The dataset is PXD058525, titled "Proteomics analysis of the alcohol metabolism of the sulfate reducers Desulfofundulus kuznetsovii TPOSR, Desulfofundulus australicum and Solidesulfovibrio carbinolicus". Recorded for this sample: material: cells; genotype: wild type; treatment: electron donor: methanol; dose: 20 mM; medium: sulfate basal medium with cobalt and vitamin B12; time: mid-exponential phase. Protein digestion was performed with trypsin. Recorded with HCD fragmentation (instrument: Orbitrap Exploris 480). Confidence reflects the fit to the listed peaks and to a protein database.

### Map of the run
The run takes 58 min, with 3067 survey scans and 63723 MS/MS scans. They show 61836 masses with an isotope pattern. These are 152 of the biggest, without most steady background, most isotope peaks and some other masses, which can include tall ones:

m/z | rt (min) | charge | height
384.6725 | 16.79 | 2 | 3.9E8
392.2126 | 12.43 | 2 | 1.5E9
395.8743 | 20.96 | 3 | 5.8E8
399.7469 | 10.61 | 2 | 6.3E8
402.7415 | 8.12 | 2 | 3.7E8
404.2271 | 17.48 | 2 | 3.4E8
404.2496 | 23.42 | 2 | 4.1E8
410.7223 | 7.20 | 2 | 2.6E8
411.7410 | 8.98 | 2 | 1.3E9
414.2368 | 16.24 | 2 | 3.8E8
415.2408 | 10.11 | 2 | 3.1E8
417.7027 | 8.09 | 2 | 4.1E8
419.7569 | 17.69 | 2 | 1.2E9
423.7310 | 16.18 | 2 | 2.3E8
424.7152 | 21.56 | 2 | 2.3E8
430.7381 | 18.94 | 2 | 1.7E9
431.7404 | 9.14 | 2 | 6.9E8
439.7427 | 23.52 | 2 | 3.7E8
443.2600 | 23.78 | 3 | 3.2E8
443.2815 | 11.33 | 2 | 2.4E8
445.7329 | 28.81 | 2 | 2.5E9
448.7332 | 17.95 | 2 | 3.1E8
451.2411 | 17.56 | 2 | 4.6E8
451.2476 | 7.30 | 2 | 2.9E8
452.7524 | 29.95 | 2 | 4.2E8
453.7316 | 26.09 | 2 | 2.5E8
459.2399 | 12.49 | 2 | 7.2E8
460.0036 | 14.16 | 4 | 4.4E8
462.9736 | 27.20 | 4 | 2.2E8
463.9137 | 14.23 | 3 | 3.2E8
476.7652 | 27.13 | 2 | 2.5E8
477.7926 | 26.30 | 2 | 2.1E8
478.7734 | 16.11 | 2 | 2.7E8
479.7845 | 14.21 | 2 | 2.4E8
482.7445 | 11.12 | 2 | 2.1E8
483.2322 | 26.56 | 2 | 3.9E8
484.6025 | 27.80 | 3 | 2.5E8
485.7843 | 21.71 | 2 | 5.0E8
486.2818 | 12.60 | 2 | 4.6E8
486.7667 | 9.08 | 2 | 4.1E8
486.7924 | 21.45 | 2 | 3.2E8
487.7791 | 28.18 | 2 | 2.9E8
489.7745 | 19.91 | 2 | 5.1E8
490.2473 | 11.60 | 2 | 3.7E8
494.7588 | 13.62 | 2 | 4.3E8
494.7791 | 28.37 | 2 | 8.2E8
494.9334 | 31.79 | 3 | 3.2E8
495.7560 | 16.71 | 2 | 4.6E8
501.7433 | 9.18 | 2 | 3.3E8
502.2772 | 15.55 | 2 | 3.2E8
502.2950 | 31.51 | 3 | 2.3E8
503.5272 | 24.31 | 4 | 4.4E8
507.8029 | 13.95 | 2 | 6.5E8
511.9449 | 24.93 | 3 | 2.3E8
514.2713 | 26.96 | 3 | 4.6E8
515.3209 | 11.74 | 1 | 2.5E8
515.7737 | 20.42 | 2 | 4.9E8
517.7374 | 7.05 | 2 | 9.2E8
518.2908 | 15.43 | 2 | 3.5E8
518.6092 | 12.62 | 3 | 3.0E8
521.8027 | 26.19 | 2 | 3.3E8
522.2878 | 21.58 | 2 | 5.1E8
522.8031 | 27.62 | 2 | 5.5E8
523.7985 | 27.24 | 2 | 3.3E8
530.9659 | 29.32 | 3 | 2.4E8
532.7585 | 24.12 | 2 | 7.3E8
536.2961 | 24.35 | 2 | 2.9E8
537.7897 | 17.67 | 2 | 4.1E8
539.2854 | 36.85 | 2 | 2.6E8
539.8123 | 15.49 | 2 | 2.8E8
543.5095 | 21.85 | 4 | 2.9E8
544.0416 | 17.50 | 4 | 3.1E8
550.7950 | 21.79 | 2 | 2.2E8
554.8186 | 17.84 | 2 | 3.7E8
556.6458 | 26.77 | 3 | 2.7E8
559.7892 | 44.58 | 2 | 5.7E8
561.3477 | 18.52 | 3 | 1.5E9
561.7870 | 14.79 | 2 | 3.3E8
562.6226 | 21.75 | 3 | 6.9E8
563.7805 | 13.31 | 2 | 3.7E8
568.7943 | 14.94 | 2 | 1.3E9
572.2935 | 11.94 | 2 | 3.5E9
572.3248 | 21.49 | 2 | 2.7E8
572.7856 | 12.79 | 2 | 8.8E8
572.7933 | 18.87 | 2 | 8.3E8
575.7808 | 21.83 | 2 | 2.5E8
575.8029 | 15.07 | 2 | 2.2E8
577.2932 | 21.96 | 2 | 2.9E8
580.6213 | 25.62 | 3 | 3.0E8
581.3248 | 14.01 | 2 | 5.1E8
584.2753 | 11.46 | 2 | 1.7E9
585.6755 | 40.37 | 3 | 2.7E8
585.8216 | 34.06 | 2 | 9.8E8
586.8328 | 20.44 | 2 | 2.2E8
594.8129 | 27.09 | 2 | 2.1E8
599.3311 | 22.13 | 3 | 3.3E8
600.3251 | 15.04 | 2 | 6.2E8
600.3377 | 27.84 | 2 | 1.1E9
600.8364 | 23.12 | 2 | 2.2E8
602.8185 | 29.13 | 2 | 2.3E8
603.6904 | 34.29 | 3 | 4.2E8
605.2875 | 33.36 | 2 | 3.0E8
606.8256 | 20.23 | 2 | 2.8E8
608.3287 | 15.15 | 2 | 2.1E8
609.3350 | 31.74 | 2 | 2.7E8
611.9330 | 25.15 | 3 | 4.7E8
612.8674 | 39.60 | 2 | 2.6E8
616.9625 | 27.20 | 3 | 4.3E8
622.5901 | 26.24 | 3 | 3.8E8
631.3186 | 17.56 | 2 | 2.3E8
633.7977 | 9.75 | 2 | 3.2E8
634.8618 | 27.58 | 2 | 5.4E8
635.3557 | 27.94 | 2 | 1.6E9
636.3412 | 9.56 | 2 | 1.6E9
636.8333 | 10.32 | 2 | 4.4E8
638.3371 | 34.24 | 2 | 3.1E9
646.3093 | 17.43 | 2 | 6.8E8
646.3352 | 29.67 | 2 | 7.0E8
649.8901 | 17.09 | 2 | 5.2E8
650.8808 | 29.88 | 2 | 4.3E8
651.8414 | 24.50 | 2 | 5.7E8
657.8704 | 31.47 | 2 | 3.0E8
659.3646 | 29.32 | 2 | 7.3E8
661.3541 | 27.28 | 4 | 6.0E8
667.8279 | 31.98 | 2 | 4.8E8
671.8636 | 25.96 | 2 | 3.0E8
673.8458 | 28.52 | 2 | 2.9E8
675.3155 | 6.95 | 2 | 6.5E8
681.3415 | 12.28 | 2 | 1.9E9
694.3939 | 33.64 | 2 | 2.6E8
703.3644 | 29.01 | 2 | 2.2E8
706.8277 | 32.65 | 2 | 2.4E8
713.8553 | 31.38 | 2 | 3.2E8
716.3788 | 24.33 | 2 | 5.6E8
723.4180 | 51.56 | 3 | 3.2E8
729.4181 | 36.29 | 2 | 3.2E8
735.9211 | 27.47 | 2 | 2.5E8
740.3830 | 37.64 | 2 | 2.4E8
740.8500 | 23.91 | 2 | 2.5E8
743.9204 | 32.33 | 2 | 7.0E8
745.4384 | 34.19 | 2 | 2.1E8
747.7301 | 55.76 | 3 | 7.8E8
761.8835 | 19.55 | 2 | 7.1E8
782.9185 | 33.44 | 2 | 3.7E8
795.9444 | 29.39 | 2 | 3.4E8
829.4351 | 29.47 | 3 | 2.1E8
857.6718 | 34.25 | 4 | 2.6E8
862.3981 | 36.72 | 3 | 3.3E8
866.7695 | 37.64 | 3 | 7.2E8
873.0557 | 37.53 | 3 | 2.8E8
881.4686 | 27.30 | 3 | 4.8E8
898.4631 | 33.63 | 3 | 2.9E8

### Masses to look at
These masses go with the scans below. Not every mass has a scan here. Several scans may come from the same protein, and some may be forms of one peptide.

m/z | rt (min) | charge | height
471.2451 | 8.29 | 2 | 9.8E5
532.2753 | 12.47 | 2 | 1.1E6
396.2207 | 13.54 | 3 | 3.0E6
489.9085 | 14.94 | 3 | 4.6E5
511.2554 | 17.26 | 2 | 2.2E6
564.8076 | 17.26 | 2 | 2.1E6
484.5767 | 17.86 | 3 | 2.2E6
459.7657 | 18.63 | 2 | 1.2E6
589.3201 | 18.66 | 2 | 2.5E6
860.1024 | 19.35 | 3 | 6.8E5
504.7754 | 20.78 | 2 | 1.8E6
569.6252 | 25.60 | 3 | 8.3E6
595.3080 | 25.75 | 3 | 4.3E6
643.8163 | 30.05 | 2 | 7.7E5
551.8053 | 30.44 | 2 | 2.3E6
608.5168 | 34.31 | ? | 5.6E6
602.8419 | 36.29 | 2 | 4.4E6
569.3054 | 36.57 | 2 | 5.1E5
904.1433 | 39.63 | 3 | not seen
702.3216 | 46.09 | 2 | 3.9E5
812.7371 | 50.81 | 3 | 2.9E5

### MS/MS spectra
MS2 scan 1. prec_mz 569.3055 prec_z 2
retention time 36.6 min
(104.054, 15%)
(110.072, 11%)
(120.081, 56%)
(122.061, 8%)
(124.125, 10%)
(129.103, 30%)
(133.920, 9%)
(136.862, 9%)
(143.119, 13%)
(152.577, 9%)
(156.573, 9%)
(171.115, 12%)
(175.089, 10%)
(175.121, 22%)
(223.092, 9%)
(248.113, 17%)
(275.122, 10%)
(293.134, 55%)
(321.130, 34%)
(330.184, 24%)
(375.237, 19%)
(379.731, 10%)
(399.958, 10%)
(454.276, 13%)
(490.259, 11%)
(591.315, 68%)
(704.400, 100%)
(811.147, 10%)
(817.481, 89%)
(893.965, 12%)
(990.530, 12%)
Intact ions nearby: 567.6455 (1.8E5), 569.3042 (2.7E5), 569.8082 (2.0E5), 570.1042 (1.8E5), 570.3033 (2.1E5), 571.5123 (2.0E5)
Possible peptides: unidentified

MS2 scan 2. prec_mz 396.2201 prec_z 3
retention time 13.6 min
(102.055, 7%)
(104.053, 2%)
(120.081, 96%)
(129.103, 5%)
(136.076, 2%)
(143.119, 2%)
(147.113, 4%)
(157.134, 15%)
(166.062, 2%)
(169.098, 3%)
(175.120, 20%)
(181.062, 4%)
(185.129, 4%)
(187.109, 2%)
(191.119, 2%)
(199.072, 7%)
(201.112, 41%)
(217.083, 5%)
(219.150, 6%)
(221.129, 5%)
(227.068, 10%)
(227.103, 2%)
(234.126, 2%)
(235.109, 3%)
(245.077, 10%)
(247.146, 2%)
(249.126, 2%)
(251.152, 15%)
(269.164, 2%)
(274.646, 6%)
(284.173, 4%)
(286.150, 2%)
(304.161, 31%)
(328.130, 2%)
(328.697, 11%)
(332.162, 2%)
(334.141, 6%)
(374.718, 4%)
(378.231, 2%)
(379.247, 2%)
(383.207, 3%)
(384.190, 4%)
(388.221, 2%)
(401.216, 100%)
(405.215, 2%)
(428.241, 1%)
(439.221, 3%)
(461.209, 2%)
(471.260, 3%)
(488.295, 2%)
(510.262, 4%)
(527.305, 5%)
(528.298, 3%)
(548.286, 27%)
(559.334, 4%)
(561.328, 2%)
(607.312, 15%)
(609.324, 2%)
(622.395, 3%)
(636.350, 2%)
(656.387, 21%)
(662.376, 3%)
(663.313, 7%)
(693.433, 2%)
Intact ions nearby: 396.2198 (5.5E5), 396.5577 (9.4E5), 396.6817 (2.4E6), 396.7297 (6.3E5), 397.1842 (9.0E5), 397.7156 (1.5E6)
Possible peptides: {"VLPLTDFPER": "90%"}
Source protein: Ribosome maturation factor RimM (rimM, A0A6N7IRK1, Desulfofundulus thermobenzoicus)
Identified fragments:
* 401.216 = y3
* 120.081 = imm F
* 201.112 = y3^2
* 304.161 = y2
* 548.286 = y4
* 175.120 = y1
* 199.072 = int. TD-H2O
* 663.313 = y5
* 102.055 = imm E
* 274.646 = y4^2
* 217.083 = int. TD
* 384.190 = y3-NH3
* 383.207 = y3-H2O
* 227.103 = int. PE
* 461.209 = int. TDFP
* 286.150 = y2-H2O
* 332.162 = y5^2

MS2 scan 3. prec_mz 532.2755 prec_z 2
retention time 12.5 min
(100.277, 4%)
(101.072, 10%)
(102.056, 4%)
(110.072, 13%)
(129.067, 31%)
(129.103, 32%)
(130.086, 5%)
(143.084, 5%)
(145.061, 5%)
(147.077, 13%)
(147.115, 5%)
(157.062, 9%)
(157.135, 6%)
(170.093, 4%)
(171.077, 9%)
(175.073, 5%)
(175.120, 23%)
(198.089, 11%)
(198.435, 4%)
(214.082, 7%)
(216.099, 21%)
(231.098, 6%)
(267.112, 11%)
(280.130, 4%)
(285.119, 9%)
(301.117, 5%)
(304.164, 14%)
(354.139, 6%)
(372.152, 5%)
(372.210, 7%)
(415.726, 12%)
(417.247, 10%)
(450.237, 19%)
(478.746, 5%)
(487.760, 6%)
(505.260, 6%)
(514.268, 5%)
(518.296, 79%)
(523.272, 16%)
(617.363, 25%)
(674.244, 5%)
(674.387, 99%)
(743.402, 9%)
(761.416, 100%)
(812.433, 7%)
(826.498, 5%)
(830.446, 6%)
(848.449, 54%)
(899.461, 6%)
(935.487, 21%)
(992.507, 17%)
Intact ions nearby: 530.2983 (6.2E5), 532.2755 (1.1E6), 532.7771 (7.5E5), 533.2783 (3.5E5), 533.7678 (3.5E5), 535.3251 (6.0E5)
Possible peptides: {"AGSSSGVTIER": "99%"}
Source protein: Uncharacterized protein (C3Y92_03770, A0A4P6HMS0, Solidesulfovibrio carbinolicus)
Identified fragments:
* 761.416 = y7
* 674.387 = y6
* 518.296 = y4
* 848.449 = y8
* 129.067 = b2
* 617.363 = y5
* 175.120 = y1
* 935.487 = y9
* 216.099 = b3
* 992.507 = y10
* 523.272 = p-H2O^2
* 304.164 = y2
* 147.077 = int. SS-CO
* 415.726 = y8-H2O^2
* 198.089 = b3-H2O
* 101.072 = a2
* 417.247 = y3
* 285.119 = b4-H2O
* 157.062 = int. SS-H2O
* 743.402 = y7-H2O
* 372.210 = y7-H2O^2
* 830.446 = y8-H2O
* 372.152 = b5-H2O
* 175.073 = int. SS
* 145.061 = int. GS
* 102.056 = imm E

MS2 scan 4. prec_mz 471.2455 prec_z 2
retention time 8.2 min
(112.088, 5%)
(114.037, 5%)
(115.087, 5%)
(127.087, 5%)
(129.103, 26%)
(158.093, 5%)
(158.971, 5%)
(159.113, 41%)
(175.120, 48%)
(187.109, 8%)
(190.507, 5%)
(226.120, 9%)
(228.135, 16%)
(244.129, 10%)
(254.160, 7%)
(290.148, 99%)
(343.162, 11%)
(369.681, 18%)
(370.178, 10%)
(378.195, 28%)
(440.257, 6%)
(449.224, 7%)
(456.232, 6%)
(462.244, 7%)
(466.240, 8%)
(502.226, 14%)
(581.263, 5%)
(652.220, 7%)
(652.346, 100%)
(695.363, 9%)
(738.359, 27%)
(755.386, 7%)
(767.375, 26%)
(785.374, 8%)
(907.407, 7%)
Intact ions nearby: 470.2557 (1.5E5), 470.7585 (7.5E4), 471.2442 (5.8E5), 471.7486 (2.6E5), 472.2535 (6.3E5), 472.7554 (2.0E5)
Possible peptides: {"SVPRPDDR": "98%"}
Source protein: Methyl-accepting chemotaxis protein (C3Y92_03000, A0A4P6HGQ5, Solidesulfovibrio carbinolicus)
Identified fragments:
* 652.346 = b6
* 290.148 = y2
* 175.120 = y1
* 159.113 = a2
* 378.195 = y6^2
* 738.359 = y6-NH3
* 767.375 = b7
* 369.681 = y6-NH3^2
* 502.226 = y4
* 466.240 = int. PRPD
* 187.109 = b2
* 462.244 = p-H2O^2
* 254.160 = int. PR
* 755.386 = y6
* 112.088 = imm R-NH3
* 158.093 = y1-NH3

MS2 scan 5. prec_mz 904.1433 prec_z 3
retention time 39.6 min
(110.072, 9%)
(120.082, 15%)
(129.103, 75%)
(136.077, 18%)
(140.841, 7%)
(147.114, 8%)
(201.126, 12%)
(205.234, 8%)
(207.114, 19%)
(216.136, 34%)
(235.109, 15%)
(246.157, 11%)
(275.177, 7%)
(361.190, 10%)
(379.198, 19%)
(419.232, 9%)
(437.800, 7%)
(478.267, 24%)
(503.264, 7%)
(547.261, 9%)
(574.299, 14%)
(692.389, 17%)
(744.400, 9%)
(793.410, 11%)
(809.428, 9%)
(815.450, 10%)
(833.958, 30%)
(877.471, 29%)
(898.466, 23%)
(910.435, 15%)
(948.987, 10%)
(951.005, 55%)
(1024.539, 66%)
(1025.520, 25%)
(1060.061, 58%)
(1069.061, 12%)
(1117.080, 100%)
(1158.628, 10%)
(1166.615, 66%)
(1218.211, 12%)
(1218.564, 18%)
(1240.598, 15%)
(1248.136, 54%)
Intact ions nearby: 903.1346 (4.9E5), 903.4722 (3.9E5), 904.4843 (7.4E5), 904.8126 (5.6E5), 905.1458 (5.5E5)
Possible peptides: {"SKYVNAFFSPADREAIVAAVAGAEAR": "99%"}
Source protein: TPM domain-containing protein (C3Y92_07780, A0A4P6HIY2, Solidesulfovibrio carbinolicus)
Identified fragments:
* 1117.080 = y22^2
* 1166.615 = y23^2
* 1024.539 = y20^2
* 1060.061 = y21^2
* 951.005 = y19^2
* 1248.136 = y24^2
* 216.136 = b2
* 833.958 = y17^2
* 877.471 = y18^2
* 478.267 = b4
* 898.466 = p-NH3^3
* 207.114 = int. FS-CO
* 379.198 = b3
* 136.077 = imm Y
* 692.389 = y14^2
* 235.109 = int. FS
* 120.082 = imm F
* 574.299 = y6
* 1069.061 = b20^2
* 246.157 = y2
* 361.190 = b3-H2O
* 815.450 = y9
* 744.400 = y8
* 503.264 = y5

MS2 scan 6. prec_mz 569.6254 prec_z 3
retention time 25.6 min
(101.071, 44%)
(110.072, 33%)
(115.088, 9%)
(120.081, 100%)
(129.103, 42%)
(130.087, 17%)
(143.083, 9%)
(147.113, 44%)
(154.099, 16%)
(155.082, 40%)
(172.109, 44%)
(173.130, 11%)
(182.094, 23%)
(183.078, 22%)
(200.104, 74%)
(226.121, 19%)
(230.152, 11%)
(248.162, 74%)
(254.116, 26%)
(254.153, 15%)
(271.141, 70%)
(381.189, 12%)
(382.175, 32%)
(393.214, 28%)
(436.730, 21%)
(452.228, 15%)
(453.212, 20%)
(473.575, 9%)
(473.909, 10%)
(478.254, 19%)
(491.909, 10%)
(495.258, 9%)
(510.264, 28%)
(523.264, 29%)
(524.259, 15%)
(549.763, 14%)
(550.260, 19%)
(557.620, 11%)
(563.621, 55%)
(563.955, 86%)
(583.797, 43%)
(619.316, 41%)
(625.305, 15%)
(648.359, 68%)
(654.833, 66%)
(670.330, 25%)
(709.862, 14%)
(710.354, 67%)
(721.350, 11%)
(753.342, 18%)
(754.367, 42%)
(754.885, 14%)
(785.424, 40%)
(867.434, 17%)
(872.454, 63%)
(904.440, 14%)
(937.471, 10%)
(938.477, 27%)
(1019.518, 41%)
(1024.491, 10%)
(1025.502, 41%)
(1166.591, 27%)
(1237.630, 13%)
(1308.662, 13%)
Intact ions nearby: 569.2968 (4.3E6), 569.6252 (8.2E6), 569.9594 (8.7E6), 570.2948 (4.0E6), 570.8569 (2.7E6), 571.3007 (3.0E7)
Possible peptides: {"QAAQAAFFSHGLTETK": "99%"}
Source protein: TPM domain-containing protein (C3Y92_07780, A0A4P6HIY2, Solidesulfovibrio carbinolicus)
Identified fragments:
* 120.081 = imm F
* 563.955 = p-NH3^3
* 248.162 = y2
* 200.104 = b2
* 271.141 = b3
* 648.359 = y6
* 710.354 = y13-NH3^2
* 654.833 = y12^2
* 872.454 = y8
* 563.621 = p-H2O^3
* 101.071 = a1
* 147.113 = y1
* 172.109 = a2
* 583.797 = y10^2
* 129.103 = y1-H2O
* 619.316 = y11^2
* 1019.518 = y9
* 785.424 = y7
* 110.072 = imm H
* 382.175 = b4-NH3
* 523.264 = b6-H2O
* 393.214 = y7^2
* 510.264 = y9^2
* 1166.591 = y10
* 254.116 = b3-NH3
* 670.330 = b7-H2O
* 182.094 = b2-H2O
* 183.078 = b2-NH3
* 436.730 = y8^2
* 453.212 = b5-NH3
* 478.254 = y4
* 550.260 = b11-NH3^2
* 130.087 = y1-NH3
* 452.228 = b5-H2O
* 904.440 = b9-H2O
* 709.862 = y13-H2O^2
* 549.763 = b11-H2O^2
* 1237.630 = y11
* 1308.662 = y12
* 381.189 = b4-H2O
* 721.350 = b14-H2O^2
* 230.152 = y2-H2O
* 143.083 = int. AA
* 115.088 = int. AA-CO

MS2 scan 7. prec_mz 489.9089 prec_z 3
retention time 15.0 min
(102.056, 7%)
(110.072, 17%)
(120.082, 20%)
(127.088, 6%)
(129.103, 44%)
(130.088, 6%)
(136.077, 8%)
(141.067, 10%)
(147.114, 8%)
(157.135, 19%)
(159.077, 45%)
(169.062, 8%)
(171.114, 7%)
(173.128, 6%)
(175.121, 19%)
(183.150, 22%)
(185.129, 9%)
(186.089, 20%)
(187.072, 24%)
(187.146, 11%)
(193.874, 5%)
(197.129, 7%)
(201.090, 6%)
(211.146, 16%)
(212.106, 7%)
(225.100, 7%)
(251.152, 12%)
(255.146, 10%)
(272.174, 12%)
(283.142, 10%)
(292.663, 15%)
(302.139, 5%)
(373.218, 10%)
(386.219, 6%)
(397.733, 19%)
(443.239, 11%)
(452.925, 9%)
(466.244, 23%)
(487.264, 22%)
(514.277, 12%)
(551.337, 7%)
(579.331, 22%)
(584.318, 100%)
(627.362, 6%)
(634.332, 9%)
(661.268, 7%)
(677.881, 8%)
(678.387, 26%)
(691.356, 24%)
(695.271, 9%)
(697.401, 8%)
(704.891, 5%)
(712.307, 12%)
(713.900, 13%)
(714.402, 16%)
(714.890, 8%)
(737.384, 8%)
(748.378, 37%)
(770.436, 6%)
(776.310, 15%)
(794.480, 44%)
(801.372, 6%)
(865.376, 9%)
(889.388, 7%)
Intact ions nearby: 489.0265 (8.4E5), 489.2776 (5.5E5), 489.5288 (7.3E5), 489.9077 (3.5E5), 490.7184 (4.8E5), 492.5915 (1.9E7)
Possible peptides: {"HLSGALLDSDM(ox)HR": "90%"}
Source protein: Uncharacterized protein (C3Y92_03770, A0A4P6HMS0, Solidesulfovibrio carbinolicus)
Identified fragments:
* 466.244 = b5
* 579.331 = b6
* 175.121 = y1
* 110.072 = imm H
* 776.310 = y6
* 712.307 = y6-CH4SO
* 251.152 = b2
* 661.268 = y5
* 889.388 = y7
* 551.337 = a6

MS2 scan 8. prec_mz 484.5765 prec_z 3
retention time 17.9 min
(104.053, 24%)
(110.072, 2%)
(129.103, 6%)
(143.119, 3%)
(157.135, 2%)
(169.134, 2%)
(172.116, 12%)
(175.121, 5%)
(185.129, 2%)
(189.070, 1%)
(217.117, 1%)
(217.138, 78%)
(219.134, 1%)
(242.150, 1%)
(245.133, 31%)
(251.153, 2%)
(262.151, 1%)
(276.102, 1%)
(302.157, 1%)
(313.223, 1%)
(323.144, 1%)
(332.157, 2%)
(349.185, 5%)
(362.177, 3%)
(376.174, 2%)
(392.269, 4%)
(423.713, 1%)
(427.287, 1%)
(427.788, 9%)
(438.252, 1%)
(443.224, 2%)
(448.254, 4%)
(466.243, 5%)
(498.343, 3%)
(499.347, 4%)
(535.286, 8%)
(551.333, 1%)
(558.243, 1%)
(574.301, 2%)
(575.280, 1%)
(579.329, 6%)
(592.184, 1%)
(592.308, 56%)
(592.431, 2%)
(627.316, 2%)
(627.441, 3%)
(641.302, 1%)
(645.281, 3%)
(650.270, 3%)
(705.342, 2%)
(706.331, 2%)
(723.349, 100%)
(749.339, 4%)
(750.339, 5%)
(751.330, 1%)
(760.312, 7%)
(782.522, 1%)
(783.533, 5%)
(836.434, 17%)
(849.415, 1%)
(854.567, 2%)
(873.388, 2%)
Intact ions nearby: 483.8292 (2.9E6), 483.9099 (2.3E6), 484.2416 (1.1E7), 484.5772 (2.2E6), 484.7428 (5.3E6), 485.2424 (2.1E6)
Against scan 7, the neutral mass is about 16.00 Da lighter. Recurring here: that scan's b2, b5, b6 and y1. Moved by the same mass: scan 7's y5 to 645.281, y6 to 760.312, y7 to 873.388.
Possible peptides: {"HLSGALLDSDMHR": "90%"}
Source protein: Uncharacterized protein (C3Y92_03770, A0A4P6HMS0, Solidesulfovibrio carbinolicus)
Identified fragments:
* 104.053 = imm M
* 760.312 = y6
* 579.329 = b6
* 175.121 = y1
* 466.243 = b5
* 645.281 = y5
* 873.388 = y7
* 110.072 = imm H
* 251.153 = b2
* 443.224 = y3
* 323.144 = y5^2
* 438.252 = a5
* 558.243 = y4
* 551.333 = a6
Likely interfering peptide: MLMGSVSSR, 2+, precursor 484.24. Ions: b2 245.133, y2 262.151, y3 349.185, b3 376.174, y4 448.254, y5 535.286, y6 592.308, b7 706.331, y7 723.349, y8 836.434

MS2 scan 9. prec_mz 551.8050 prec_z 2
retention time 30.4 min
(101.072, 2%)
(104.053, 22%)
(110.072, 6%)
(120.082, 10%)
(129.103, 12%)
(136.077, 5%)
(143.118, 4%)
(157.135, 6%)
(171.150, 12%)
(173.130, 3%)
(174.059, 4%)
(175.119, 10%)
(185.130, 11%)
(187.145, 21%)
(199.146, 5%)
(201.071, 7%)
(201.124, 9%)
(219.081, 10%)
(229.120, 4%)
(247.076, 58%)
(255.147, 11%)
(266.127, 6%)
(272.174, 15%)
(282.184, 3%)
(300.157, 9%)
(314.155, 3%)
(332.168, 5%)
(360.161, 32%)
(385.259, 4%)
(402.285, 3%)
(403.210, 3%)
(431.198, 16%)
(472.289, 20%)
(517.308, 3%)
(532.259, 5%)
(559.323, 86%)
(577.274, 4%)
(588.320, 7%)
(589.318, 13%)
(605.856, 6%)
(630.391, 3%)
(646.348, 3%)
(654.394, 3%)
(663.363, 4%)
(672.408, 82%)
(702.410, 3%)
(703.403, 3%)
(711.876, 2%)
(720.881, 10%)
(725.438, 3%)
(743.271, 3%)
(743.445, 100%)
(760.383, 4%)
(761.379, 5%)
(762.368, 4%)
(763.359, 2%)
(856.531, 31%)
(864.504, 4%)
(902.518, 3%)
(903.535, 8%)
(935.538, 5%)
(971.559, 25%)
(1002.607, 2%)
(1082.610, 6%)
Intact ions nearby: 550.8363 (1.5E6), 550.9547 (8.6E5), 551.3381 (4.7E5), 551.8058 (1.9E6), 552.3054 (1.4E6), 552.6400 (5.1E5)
Possible peptides: {"MDIALSSLPR": "99%"}
Source protein: Nucleoside transporter/FeoB GTPase Gate domain-containing protein (C3Y92_16965, A0A4V0YR76, Solidesulfovibrio carbinolicus)
Identified fragments:
* 743.445 = y7
* 559.323 = y5
* 672.408 = y6
* 247.076 = b2
* 360.161 = b3
* 856.531 = y8
* 971.559 = y9
* 104.053 = imm M
* 472.289 = y4
* 431.198 = b4
* 272.174 = y2
* 185.130 = int. IA
* 255.147 = y2-NH3
* 219.081 = a2
* 175.119 = y1
* 300.157 = int. DIA
* 201.124 = int. LS
* 157.135 = int. IA-CO
* 332.168 = a3
* 385.259 = y3
* 229.120 = int. DI
* 173.130 = int. LS-CO
* 725.438 = y7-H2O
* 654.394 = y6-H2O

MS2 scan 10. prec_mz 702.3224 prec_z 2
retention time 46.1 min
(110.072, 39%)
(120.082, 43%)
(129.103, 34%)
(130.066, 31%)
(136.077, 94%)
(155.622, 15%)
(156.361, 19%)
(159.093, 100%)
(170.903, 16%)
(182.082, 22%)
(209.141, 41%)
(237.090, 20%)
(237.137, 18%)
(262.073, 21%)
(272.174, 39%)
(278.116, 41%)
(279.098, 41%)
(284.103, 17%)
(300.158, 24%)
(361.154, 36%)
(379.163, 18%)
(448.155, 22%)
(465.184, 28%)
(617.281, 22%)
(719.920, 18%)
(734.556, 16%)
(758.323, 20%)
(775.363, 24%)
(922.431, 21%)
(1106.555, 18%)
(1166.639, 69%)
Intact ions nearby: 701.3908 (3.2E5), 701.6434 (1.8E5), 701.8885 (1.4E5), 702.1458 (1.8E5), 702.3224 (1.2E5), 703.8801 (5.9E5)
Possible peptides: {"YNTIDPAFWNY": "99%"}
Source protein: Uncharacterized protein (C3Y92_19235, A0A4P6HQ54, Solidesulfovibrio carbinolicus)
Identified fragments:
* 159.093 = imm W
* 136.077 = imm Y
* 120.082 = imm F
* 278.116 = b2
* 279.098 = y2-NH3
* 361.154 = b3-H2O
* 465.184 = y3-NH3
* 775.363 = b7
* 182.082 = y1
* 922.431 = b8
* 379.163 = b3

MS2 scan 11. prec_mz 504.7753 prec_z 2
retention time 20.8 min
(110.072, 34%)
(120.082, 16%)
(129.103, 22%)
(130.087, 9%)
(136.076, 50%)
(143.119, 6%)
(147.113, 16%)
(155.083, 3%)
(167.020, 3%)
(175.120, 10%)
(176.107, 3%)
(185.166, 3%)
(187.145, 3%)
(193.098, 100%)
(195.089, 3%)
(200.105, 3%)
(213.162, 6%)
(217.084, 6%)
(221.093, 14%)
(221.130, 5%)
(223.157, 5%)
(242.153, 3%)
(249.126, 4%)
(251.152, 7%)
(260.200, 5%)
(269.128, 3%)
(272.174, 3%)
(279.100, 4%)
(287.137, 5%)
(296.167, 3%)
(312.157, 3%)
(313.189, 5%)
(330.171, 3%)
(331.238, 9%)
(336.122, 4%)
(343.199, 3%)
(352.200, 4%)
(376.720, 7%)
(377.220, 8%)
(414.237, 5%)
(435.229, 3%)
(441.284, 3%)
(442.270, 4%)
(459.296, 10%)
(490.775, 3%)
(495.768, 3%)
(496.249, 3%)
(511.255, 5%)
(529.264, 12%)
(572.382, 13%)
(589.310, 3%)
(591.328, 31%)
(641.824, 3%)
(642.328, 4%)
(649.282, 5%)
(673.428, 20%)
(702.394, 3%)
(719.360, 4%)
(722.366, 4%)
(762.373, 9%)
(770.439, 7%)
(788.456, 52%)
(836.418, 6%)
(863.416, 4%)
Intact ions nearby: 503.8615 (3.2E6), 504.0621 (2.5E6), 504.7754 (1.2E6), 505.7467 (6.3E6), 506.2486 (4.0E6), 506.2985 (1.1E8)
Possible peptides: {"GYDTIQAIK": "99%"}
Source protein: Uncharacterized protein (C3Y92_19235, A0A4P6HQ54, Solidesulfovibrio carbinolicus)
Identified fragments:
* 193.098 = a2
* 788.456 = y7
* 136.076 = imm Y
* 129.103 = y1-H2O
* 673.428 = y6
* 147.113 = y1
* 221.093 = b2
* 572.382 = y5
* 459.296 = y4
* 130.087 = y1-NH3
* 331.238 = y3
* 770.439 = y7-H2O
* 217.084 = int. DT
* 414.237 = int. TIQA
* 260.200 = y2
* 313.189 = int. IQA
* 279.100 = int. YD
* 336.122 = b3
* 442.270 = y4-NH3
* 441.284 = y4-H2O
* 200.105 = int. QA
* 495.768 = p-H2O^2
* 312.157 = int. DTI-H2O
* 242.153 = int. IQ
* 330.171 = int. DTI
* 343.199 = int. TIQ

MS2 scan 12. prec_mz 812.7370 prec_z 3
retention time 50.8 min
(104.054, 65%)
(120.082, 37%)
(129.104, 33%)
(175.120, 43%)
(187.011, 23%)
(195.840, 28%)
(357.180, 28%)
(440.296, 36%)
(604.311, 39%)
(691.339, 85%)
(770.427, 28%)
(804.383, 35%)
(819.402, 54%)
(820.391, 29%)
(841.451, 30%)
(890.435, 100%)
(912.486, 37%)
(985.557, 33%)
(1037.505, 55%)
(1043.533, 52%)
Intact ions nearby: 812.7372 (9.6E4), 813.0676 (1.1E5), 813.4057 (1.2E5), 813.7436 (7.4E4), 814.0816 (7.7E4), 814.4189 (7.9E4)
Possible peptides: {"ADEAAKALAAMLDQFAQSSDQVR": "90%"}
Source protein: Methyl-accepting chemotaxis protein (C3Y92_03000, A0A4P6HGQ5, Solidesulfovibrio carbinolicus)
Identified fragments:
* 890.435 = y8
* 691.339 = y6
* 104.054 = imm M
* 1037.505 = y9
* 819.402 = y7
* 1043.533 = b11
* 175.120 = y1
* 604.311 = y5
* 120.082 = imm F
* 912.486 = b10
* 841.451 = b9
* 357.180 = int. LDQ

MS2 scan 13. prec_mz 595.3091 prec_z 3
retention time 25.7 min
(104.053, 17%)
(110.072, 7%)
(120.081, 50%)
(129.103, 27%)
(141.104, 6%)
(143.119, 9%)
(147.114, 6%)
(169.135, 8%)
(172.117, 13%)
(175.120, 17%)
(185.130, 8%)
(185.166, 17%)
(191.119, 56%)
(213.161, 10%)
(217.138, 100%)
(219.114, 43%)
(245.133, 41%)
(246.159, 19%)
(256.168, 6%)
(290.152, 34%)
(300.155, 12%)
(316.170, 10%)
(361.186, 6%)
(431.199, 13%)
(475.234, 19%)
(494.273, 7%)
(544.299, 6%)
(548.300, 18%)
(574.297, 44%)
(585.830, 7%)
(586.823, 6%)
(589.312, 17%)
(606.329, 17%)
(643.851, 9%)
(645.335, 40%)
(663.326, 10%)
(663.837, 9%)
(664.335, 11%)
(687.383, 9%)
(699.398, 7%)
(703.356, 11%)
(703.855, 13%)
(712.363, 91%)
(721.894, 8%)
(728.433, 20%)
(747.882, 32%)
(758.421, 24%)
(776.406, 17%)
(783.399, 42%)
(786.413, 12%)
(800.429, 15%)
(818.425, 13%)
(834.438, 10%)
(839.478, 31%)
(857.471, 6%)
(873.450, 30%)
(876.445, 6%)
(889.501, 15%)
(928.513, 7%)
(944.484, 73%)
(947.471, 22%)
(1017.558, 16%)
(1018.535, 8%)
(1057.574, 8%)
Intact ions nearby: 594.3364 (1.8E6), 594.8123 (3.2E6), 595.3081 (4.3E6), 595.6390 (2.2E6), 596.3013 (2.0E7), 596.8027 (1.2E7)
Possible peptides: {"AFAAPDGHQLLDMGGKR": "99%"}
Source protein: Methyl-accepting chemotaxis protein (C3Y92_03000, A0A4P6HGQ5, Solidesulfovibrio carbinolicus)
Identified fragments:
* 712.363 = y13^2
* 191.119 = a2
* 120.081 = imm F
* 219.114 = b2
* 783.399 = y15^2
* 290.152 = b3
* 747.882 = y14^2
* 548.300 = y5
* 776.406 = y7
* 606.329 = y11^2
* 104.053 = imm M
* 175.120 = y1
* 1017.558 = y9
* 889.501 = y8
* 703.855 = y13-NH3^2
* 664.335 = y12^2 iso1
* 703.356 = y13-H2O^2
* 663.326 = y6
* 663.837 = y12^2
* 110.072 = imm H
* 361.186 = b4
Likely interfering peptide: LMEMIAEQAR, 2+, precursor 596.30. Ions: b2 245.133, y2 246.159, y5 574.297, y6 687.383, y7 818.425, y8 947.471

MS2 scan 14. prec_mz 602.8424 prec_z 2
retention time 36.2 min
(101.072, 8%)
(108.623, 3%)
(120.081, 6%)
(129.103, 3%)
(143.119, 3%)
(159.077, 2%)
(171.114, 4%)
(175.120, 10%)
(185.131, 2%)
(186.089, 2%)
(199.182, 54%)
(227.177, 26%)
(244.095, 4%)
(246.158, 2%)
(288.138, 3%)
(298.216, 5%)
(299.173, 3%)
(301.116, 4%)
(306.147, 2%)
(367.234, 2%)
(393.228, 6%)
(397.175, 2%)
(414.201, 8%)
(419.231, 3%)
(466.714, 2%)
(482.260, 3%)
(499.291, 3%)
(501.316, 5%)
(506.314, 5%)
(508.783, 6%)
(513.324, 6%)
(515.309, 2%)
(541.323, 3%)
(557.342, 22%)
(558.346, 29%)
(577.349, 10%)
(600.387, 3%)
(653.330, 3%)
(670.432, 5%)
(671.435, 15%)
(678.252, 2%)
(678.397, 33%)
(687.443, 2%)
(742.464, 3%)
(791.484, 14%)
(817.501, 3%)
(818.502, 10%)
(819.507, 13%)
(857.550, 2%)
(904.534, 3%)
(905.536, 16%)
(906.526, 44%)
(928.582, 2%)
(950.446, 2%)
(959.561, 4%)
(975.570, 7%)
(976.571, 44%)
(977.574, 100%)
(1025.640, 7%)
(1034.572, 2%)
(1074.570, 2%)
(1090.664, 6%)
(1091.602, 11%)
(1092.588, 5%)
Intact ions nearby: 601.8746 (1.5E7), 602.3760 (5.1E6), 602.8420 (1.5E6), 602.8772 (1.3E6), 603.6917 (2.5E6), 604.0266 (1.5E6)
Possible peptides: {"LGQDITALFAR": "99%"}
Source protein: Methyl-accepting chemotaxis protein (C3Y92_03000, A0A4P6HGQ5, Solidesulfovibrio carbinolicus)
Identified fragments:
* 678.397 = y6
* 791.484 = y7
* 1091.602 = y10
* 577.349 = y5
* 175.120 = y1
* 101.072 = imm Q
* 414.201 = b4
* 508.783 = y9-H2O^2
* 393.228 = y3
* 120.081 = imm F
* 506.314 = y4
* 171.114 = b2
* 301.116 = int. GQD
* 143.119 = a2
* 299.173 = b3
* 246.158 = y2
* 1074.570 = y10-NH3
* 397.175 = b4-NH3
* 1034.572 = y9
Likely interfering peptide: IIASFLPTAIR, 2+, precursor 601.37. Ions: b2 227.177, b3 298.216, y5 557.342, y6 670.432, y7 817.501, y8 904.534, y9 975.570

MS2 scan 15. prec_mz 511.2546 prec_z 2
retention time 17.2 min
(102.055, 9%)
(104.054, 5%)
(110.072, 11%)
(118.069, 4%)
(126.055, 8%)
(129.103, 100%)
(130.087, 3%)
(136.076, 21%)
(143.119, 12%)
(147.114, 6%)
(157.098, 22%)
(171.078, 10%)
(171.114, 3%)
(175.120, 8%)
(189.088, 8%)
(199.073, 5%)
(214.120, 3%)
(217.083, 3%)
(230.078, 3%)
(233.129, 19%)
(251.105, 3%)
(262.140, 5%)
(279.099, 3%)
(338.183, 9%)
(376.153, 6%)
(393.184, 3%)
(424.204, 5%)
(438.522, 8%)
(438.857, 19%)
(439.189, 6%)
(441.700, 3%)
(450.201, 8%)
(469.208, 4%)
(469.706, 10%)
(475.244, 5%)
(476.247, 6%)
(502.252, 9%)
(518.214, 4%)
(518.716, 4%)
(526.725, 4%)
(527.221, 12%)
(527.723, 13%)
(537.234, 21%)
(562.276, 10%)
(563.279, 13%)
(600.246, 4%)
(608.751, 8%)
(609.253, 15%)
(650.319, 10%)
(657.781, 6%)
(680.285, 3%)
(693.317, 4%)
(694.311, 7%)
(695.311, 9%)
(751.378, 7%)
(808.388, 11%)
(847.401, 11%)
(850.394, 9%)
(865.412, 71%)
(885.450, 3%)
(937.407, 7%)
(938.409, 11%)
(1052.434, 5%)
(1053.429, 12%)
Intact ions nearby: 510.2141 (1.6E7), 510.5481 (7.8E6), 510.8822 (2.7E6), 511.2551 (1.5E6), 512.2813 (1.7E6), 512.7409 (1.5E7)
Possible peptides: {"GVGGTLSGMDK": "99%"}
Source protein: Methyl-accepting chemotaxis protein (C3Y92_03000, A0A4P6HGQ5, Solidesulfovibrio carbinolicus)
Identified fragments:
* 129.103 = a2
* 865.412 = y9
* 157.098 = b2
* 537.234 = y5
* 808.388 = y8
* 847.401 = y9-H2O
* 650.319 = y6
* 502.252 = p-H2O^2
* 450.201 = y4
* 751.378 = y7
* 147.114 = y1
* 376.153 = y3-NH3
* 424.204 = y9-H2O^2
* 104.054 = imm M
* 262.140 = y2
* 214.120 = b3
* 393.184 = y3
* 130.087 = y1-NH3

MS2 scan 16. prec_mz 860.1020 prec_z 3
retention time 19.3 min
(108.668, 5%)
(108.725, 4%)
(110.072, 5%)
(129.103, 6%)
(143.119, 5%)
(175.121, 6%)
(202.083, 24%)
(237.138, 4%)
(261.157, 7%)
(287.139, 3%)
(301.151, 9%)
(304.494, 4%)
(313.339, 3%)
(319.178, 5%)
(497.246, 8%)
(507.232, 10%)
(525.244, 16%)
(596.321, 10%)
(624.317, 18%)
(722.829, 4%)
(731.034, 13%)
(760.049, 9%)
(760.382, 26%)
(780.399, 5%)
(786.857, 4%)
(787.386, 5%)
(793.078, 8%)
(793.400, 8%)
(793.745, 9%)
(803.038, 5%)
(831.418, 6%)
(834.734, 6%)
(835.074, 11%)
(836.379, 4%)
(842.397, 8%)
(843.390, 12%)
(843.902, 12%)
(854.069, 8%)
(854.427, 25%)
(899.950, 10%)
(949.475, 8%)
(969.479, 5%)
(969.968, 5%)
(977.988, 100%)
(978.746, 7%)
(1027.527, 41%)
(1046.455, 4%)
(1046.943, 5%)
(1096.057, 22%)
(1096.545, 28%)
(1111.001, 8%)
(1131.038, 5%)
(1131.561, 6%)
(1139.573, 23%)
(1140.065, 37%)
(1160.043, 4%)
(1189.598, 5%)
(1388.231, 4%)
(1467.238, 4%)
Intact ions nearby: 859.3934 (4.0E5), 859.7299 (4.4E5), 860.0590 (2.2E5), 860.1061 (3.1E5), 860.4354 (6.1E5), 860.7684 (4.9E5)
Possible peptides: {"SNVSHVGVILQTTERDQHEESGR": "99%"}
Source protein: Uncharacterized protein (C3Y92_19235, A0A4P6HQ54, Solidesulfovibrio carbinolicus)
Identified fragments:
* 977.988 = y17^2
* 1027.527 = y18^2
* 1140.065 = y20^2 iso1
* 854.427 = p-NH3^3
* 202.083 = b2
* 1139.573 = y20^2
* 1096.057 = y19^2
* 624.317 = b6
* 525.244 = b5
* 843.390 = y14^2
* 507.232 = b5-H2O
* 596.321 = a6
* 899.950 = y15^2
* 301.151 = b3
* 760.049 = y20^3
* 949.475 = y16^2
* 842.397 = y7
* 497.246 = a5
* 175.121 = y1
* 1131.038 = y20-NH3^2
* 969.479 = y17-NH3^2
* 110.072 = imm H
* 780.399 = b8
* 319.178 = y3
* 237.138 = int. HV
* 786.857 = y13^2
* 722.829 = y12^2

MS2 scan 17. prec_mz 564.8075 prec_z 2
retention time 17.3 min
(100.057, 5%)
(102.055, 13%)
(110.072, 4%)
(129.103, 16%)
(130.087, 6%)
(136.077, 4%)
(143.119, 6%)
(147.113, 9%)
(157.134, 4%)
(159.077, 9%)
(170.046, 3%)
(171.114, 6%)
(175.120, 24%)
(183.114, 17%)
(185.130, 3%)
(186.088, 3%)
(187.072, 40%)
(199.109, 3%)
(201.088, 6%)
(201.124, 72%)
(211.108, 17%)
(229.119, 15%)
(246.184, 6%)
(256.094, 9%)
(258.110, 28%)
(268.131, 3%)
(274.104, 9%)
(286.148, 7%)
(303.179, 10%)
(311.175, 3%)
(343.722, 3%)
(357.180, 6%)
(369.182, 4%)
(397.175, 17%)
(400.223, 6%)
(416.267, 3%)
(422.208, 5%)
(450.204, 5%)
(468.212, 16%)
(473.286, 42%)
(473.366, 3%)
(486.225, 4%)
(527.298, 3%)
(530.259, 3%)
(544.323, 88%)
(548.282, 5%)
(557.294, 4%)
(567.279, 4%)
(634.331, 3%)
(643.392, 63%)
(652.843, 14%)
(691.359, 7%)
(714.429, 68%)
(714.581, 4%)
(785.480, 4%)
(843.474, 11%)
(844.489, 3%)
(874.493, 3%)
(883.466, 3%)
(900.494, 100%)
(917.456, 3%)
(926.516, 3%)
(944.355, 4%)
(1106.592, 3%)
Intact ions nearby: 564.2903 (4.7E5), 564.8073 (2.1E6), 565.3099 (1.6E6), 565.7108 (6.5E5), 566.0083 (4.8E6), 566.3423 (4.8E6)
Possible peptides: {"EVGEAVAGIQR": "99%"}
Source protein: Methyl-accepting chemotaxis protein (C3Y92_03000, A0A4P6HGQ5, Solidesulfovibrio carbinolicus)
Identified fragments:
* 900.494 = y9
* 544.323 = y5
* 201.124 = a2
* 714.429 = y7
* 643.392 = y6
* 473.286 = y4
* 187.072 = int. GE
* 258.110 = int. GEA
* 175.120 = y1
* 397.175 = b4-H2O
* 211.108 = b2-H2O
* 468.212 = b5-H2O
* 229.119 = b2
* 102.055 = a1
* 843.474 = y8
* 303.179 = y2
* 159.077 = int. GE-CO
* 143.119 = int. AV-CO
* 357.180 = int. VGEA
* 201.088 = int. EA
* 171.114 = int. AV
* 486.225 = b5
* 567.279 = b6-H2O
* 268.131 = b3-H2O
* 883.466 = y9-NH3
* 527.298 = y5-NH3
* 416.267 = y3

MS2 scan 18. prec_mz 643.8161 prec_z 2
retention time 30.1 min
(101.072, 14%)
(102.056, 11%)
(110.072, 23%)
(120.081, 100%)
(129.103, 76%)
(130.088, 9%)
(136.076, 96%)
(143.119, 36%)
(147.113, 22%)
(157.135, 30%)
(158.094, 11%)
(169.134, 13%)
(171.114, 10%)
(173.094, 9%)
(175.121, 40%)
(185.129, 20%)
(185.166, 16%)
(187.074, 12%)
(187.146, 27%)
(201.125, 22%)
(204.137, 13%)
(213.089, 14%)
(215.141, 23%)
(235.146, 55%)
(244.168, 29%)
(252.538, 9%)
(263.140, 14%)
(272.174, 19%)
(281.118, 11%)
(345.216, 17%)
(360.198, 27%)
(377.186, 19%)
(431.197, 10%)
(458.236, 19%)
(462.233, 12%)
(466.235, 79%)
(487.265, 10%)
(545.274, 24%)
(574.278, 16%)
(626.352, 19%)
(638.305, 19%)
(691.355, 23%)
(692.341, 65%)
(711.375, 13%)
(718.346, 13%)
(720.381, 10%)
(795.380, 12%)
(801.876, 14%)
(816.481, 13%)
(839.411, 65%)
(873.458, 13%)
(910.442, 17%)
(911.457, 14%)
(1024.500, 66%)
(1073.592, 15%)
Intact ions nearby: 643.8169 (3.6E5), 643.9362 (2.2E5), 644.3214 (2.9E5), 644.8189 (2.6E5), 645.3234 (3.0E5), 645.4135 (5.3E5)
Possible peptides: {"YVNAFFSPADR": "99%"}
Source protein: TPM domain-containing protein (C3Y92_07780, A0A4P6HIY2, Solidesulfovibrio carbinolicus)
Identified fragments:
* 120.081 = imm F
* 136.076 = imm Y
* 1024.500 = y9
* 692.341 = y6
* 839.411 = y7
* 235.146 = a2
* 175.121 = y1
* 545.274 = y5
* 458.236 = y4
* 377.186 = b3
* 910.442 = y8
* 263.140 = b2
* 187.074 = int. AD
* 158.094 = y1-NH3
* 431.197 = b4-NH3

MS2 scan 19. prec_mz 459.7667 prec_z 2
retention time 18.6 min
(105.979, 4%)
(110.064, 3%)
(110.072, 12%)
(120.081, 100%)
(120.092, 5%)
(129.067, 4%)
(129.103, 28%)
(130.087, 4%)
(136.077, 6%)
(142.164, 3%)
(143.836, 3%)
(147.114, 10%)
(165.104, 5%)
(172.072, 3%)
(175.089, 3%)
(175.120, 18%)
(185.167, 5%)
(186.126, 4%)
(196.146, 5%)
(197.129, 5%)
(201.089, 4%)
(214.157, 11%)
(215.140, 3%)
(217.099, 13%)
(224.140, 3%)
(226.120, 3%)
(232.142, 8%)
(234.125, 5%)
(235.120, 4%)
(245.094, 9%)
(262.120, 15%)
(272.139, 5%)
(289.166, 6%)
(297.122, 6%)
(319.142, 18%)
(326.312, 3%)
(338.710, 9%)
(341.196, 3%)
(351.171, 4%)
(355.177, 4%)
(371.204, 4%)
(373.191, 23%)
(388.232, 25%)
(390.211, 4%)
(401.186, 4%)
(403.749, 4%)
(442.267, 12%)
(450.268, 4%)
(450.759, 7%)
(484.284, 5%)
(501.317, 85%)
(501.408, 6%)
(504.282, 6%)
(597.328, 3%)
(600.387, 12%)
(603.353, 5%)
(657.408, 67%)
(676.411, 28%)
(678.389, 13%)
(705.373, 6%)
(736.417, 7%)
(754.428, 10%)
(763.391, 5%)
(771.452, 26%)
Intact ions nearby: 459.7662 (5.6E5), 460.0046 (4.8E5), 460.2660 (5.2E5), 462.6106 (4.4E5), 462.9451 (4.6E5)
Possible peptides: {"FNGVIVNR": "99%"}
Source protein: Uncharacterized protein (C3Y92_19235, A0A4P6HQ54, Solidesulfovibrio carbinolicus)
Identified fragments:
* 120.081 = imm F
* 501.317 = y4
* 657.408 = y6
* 771.452 = y7
* 388.232 = y3
* 175.120 = y1
* 319.142 = b3
* 262.120 = b2
* 600.387 = y5
* 754.428 = y7-NH3
* 245.094 = b2-NH3
* 450.759 = p-H2O^2
* 289.166 = y2
* 272.139 = y2-NH3
* 234.125 = a2
* 371.204 = y3-NH3
* 401.186 = b4-NH3
* 172.072 = int. NG

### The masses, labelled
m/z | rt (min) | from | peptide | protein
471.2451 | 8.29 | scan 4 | SVPRPDDR | Methyl-accepting chemotaxis protein (A0A4P6HGQ5)
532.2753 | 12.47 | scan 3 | AGSSSGVTIER | Uncharacterized protein (A0A4P6HMS0)
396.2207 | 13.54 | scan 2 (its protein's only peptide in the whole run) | VLPLTDFPER | rimM (rests on one peptide)
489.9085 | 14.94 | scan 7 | HLSGALLDSDM(ox)HR | Uncharacterized protein (A0A4P6HMS0)
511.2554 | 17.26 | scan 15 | GVGGTLSGMDK | Methyl-accepting chemotaxis protein (A0A4P6HGQ5)
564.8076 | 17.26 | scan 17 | EVGEAVAGIQR | Methyl-accepting chemotaxis protein (A0A4P6HGQ5)
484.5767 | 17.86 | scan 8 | HLSGALLDSDMHR | Uncharacterized protein (A0A4P6HMS0)
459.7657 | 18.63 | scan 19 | FNGVIVNR | Uncharacterized protein (A0A4P6HQ54)
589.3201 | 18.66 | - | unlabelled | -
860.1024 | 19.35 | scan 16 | SNVSHVGVILQTTERDQHEESGR | Uncharacterized protein (A0A4P6HQ54)
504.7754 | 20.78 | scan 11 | GYDTIQAIK | Uncharacterized protein (A0A4P6HQ54)
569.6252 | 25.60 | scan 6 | QAAQAAFFSHGLTETK | TPM domain-containing protein (A0A4P6HIY2)
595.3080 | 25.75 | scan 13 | AFAAPDGHQLLDMGGKR | Methyl-accepting chemotaxis protein (A0A4P6HGQ5)
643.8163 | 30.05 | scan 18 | YVNAFFSPADR | TPM domain-containing protein (A0A4P6HIY2)
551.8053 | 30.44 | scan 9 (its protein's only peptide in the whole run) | MDIALSSLPR | Nucleoside transporter/FeoB GTPase Gate domain-containing protein (A0A4V0YR76) (rests on one peptide)
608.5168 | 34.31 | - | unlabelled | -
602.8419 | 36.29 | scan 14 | LGQDITALFAR | Methyl-accepting chemotaxis protein (A0A4P6HGQ5)
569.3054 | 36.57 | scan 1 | unlabelled | -
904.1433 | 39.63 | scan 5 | SKYVNAFFSPADREAIVAAVAGAEAR | TPM domain-containing protein (A0A4P6HIY2)
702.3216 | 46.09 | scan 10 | YNTIDPAFWNY | Uncharacterized protein (A0A4P6HQ54)
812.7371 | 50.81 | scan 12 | ADEAAKALAAMLDQFAQSSDQVR | Methyl-accepting chemotaxis protein (A0A4P6HGQ5)

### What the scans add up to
- Scans 3, 7 and 8: 2 peptides of Uncharacterized protein (C3Y92_03770, A0A4P6HMS0, Solidesulfovibrio carbinolicus). These scans cover residues 2-12 and 195-207 of its 405 residues.
- Scans 4, 12, 13, 14, 15 and 17: 6 peptides of Methyl-accepting chemotaxis protein (C3Y92_03000, A0A4P6HGQ5, Solidesulfovibrio carbinolicus). These scans cover residues 93-111, 250-266, 579-600 and 612-634 of its 704 residues.
- Scans 5, 6 and 18: 3 peptides of TPM domain-containing protein (C3Y92_07780, A0A4P6HIY2, Solidesulfovibrio carbinolicus). These scans cover residues 2-27 and 111-126 of its 210 residues.
- Scans 10, 11, 16 and 19: 4 peptides of Uncharacterized protein (C3Y92_19235, A0A4P6HQ54, Solidesulfovibrio carbinolicus). These scans cover residues 39-61, 75-82, 124-132 and 216-226 of its 226 residues.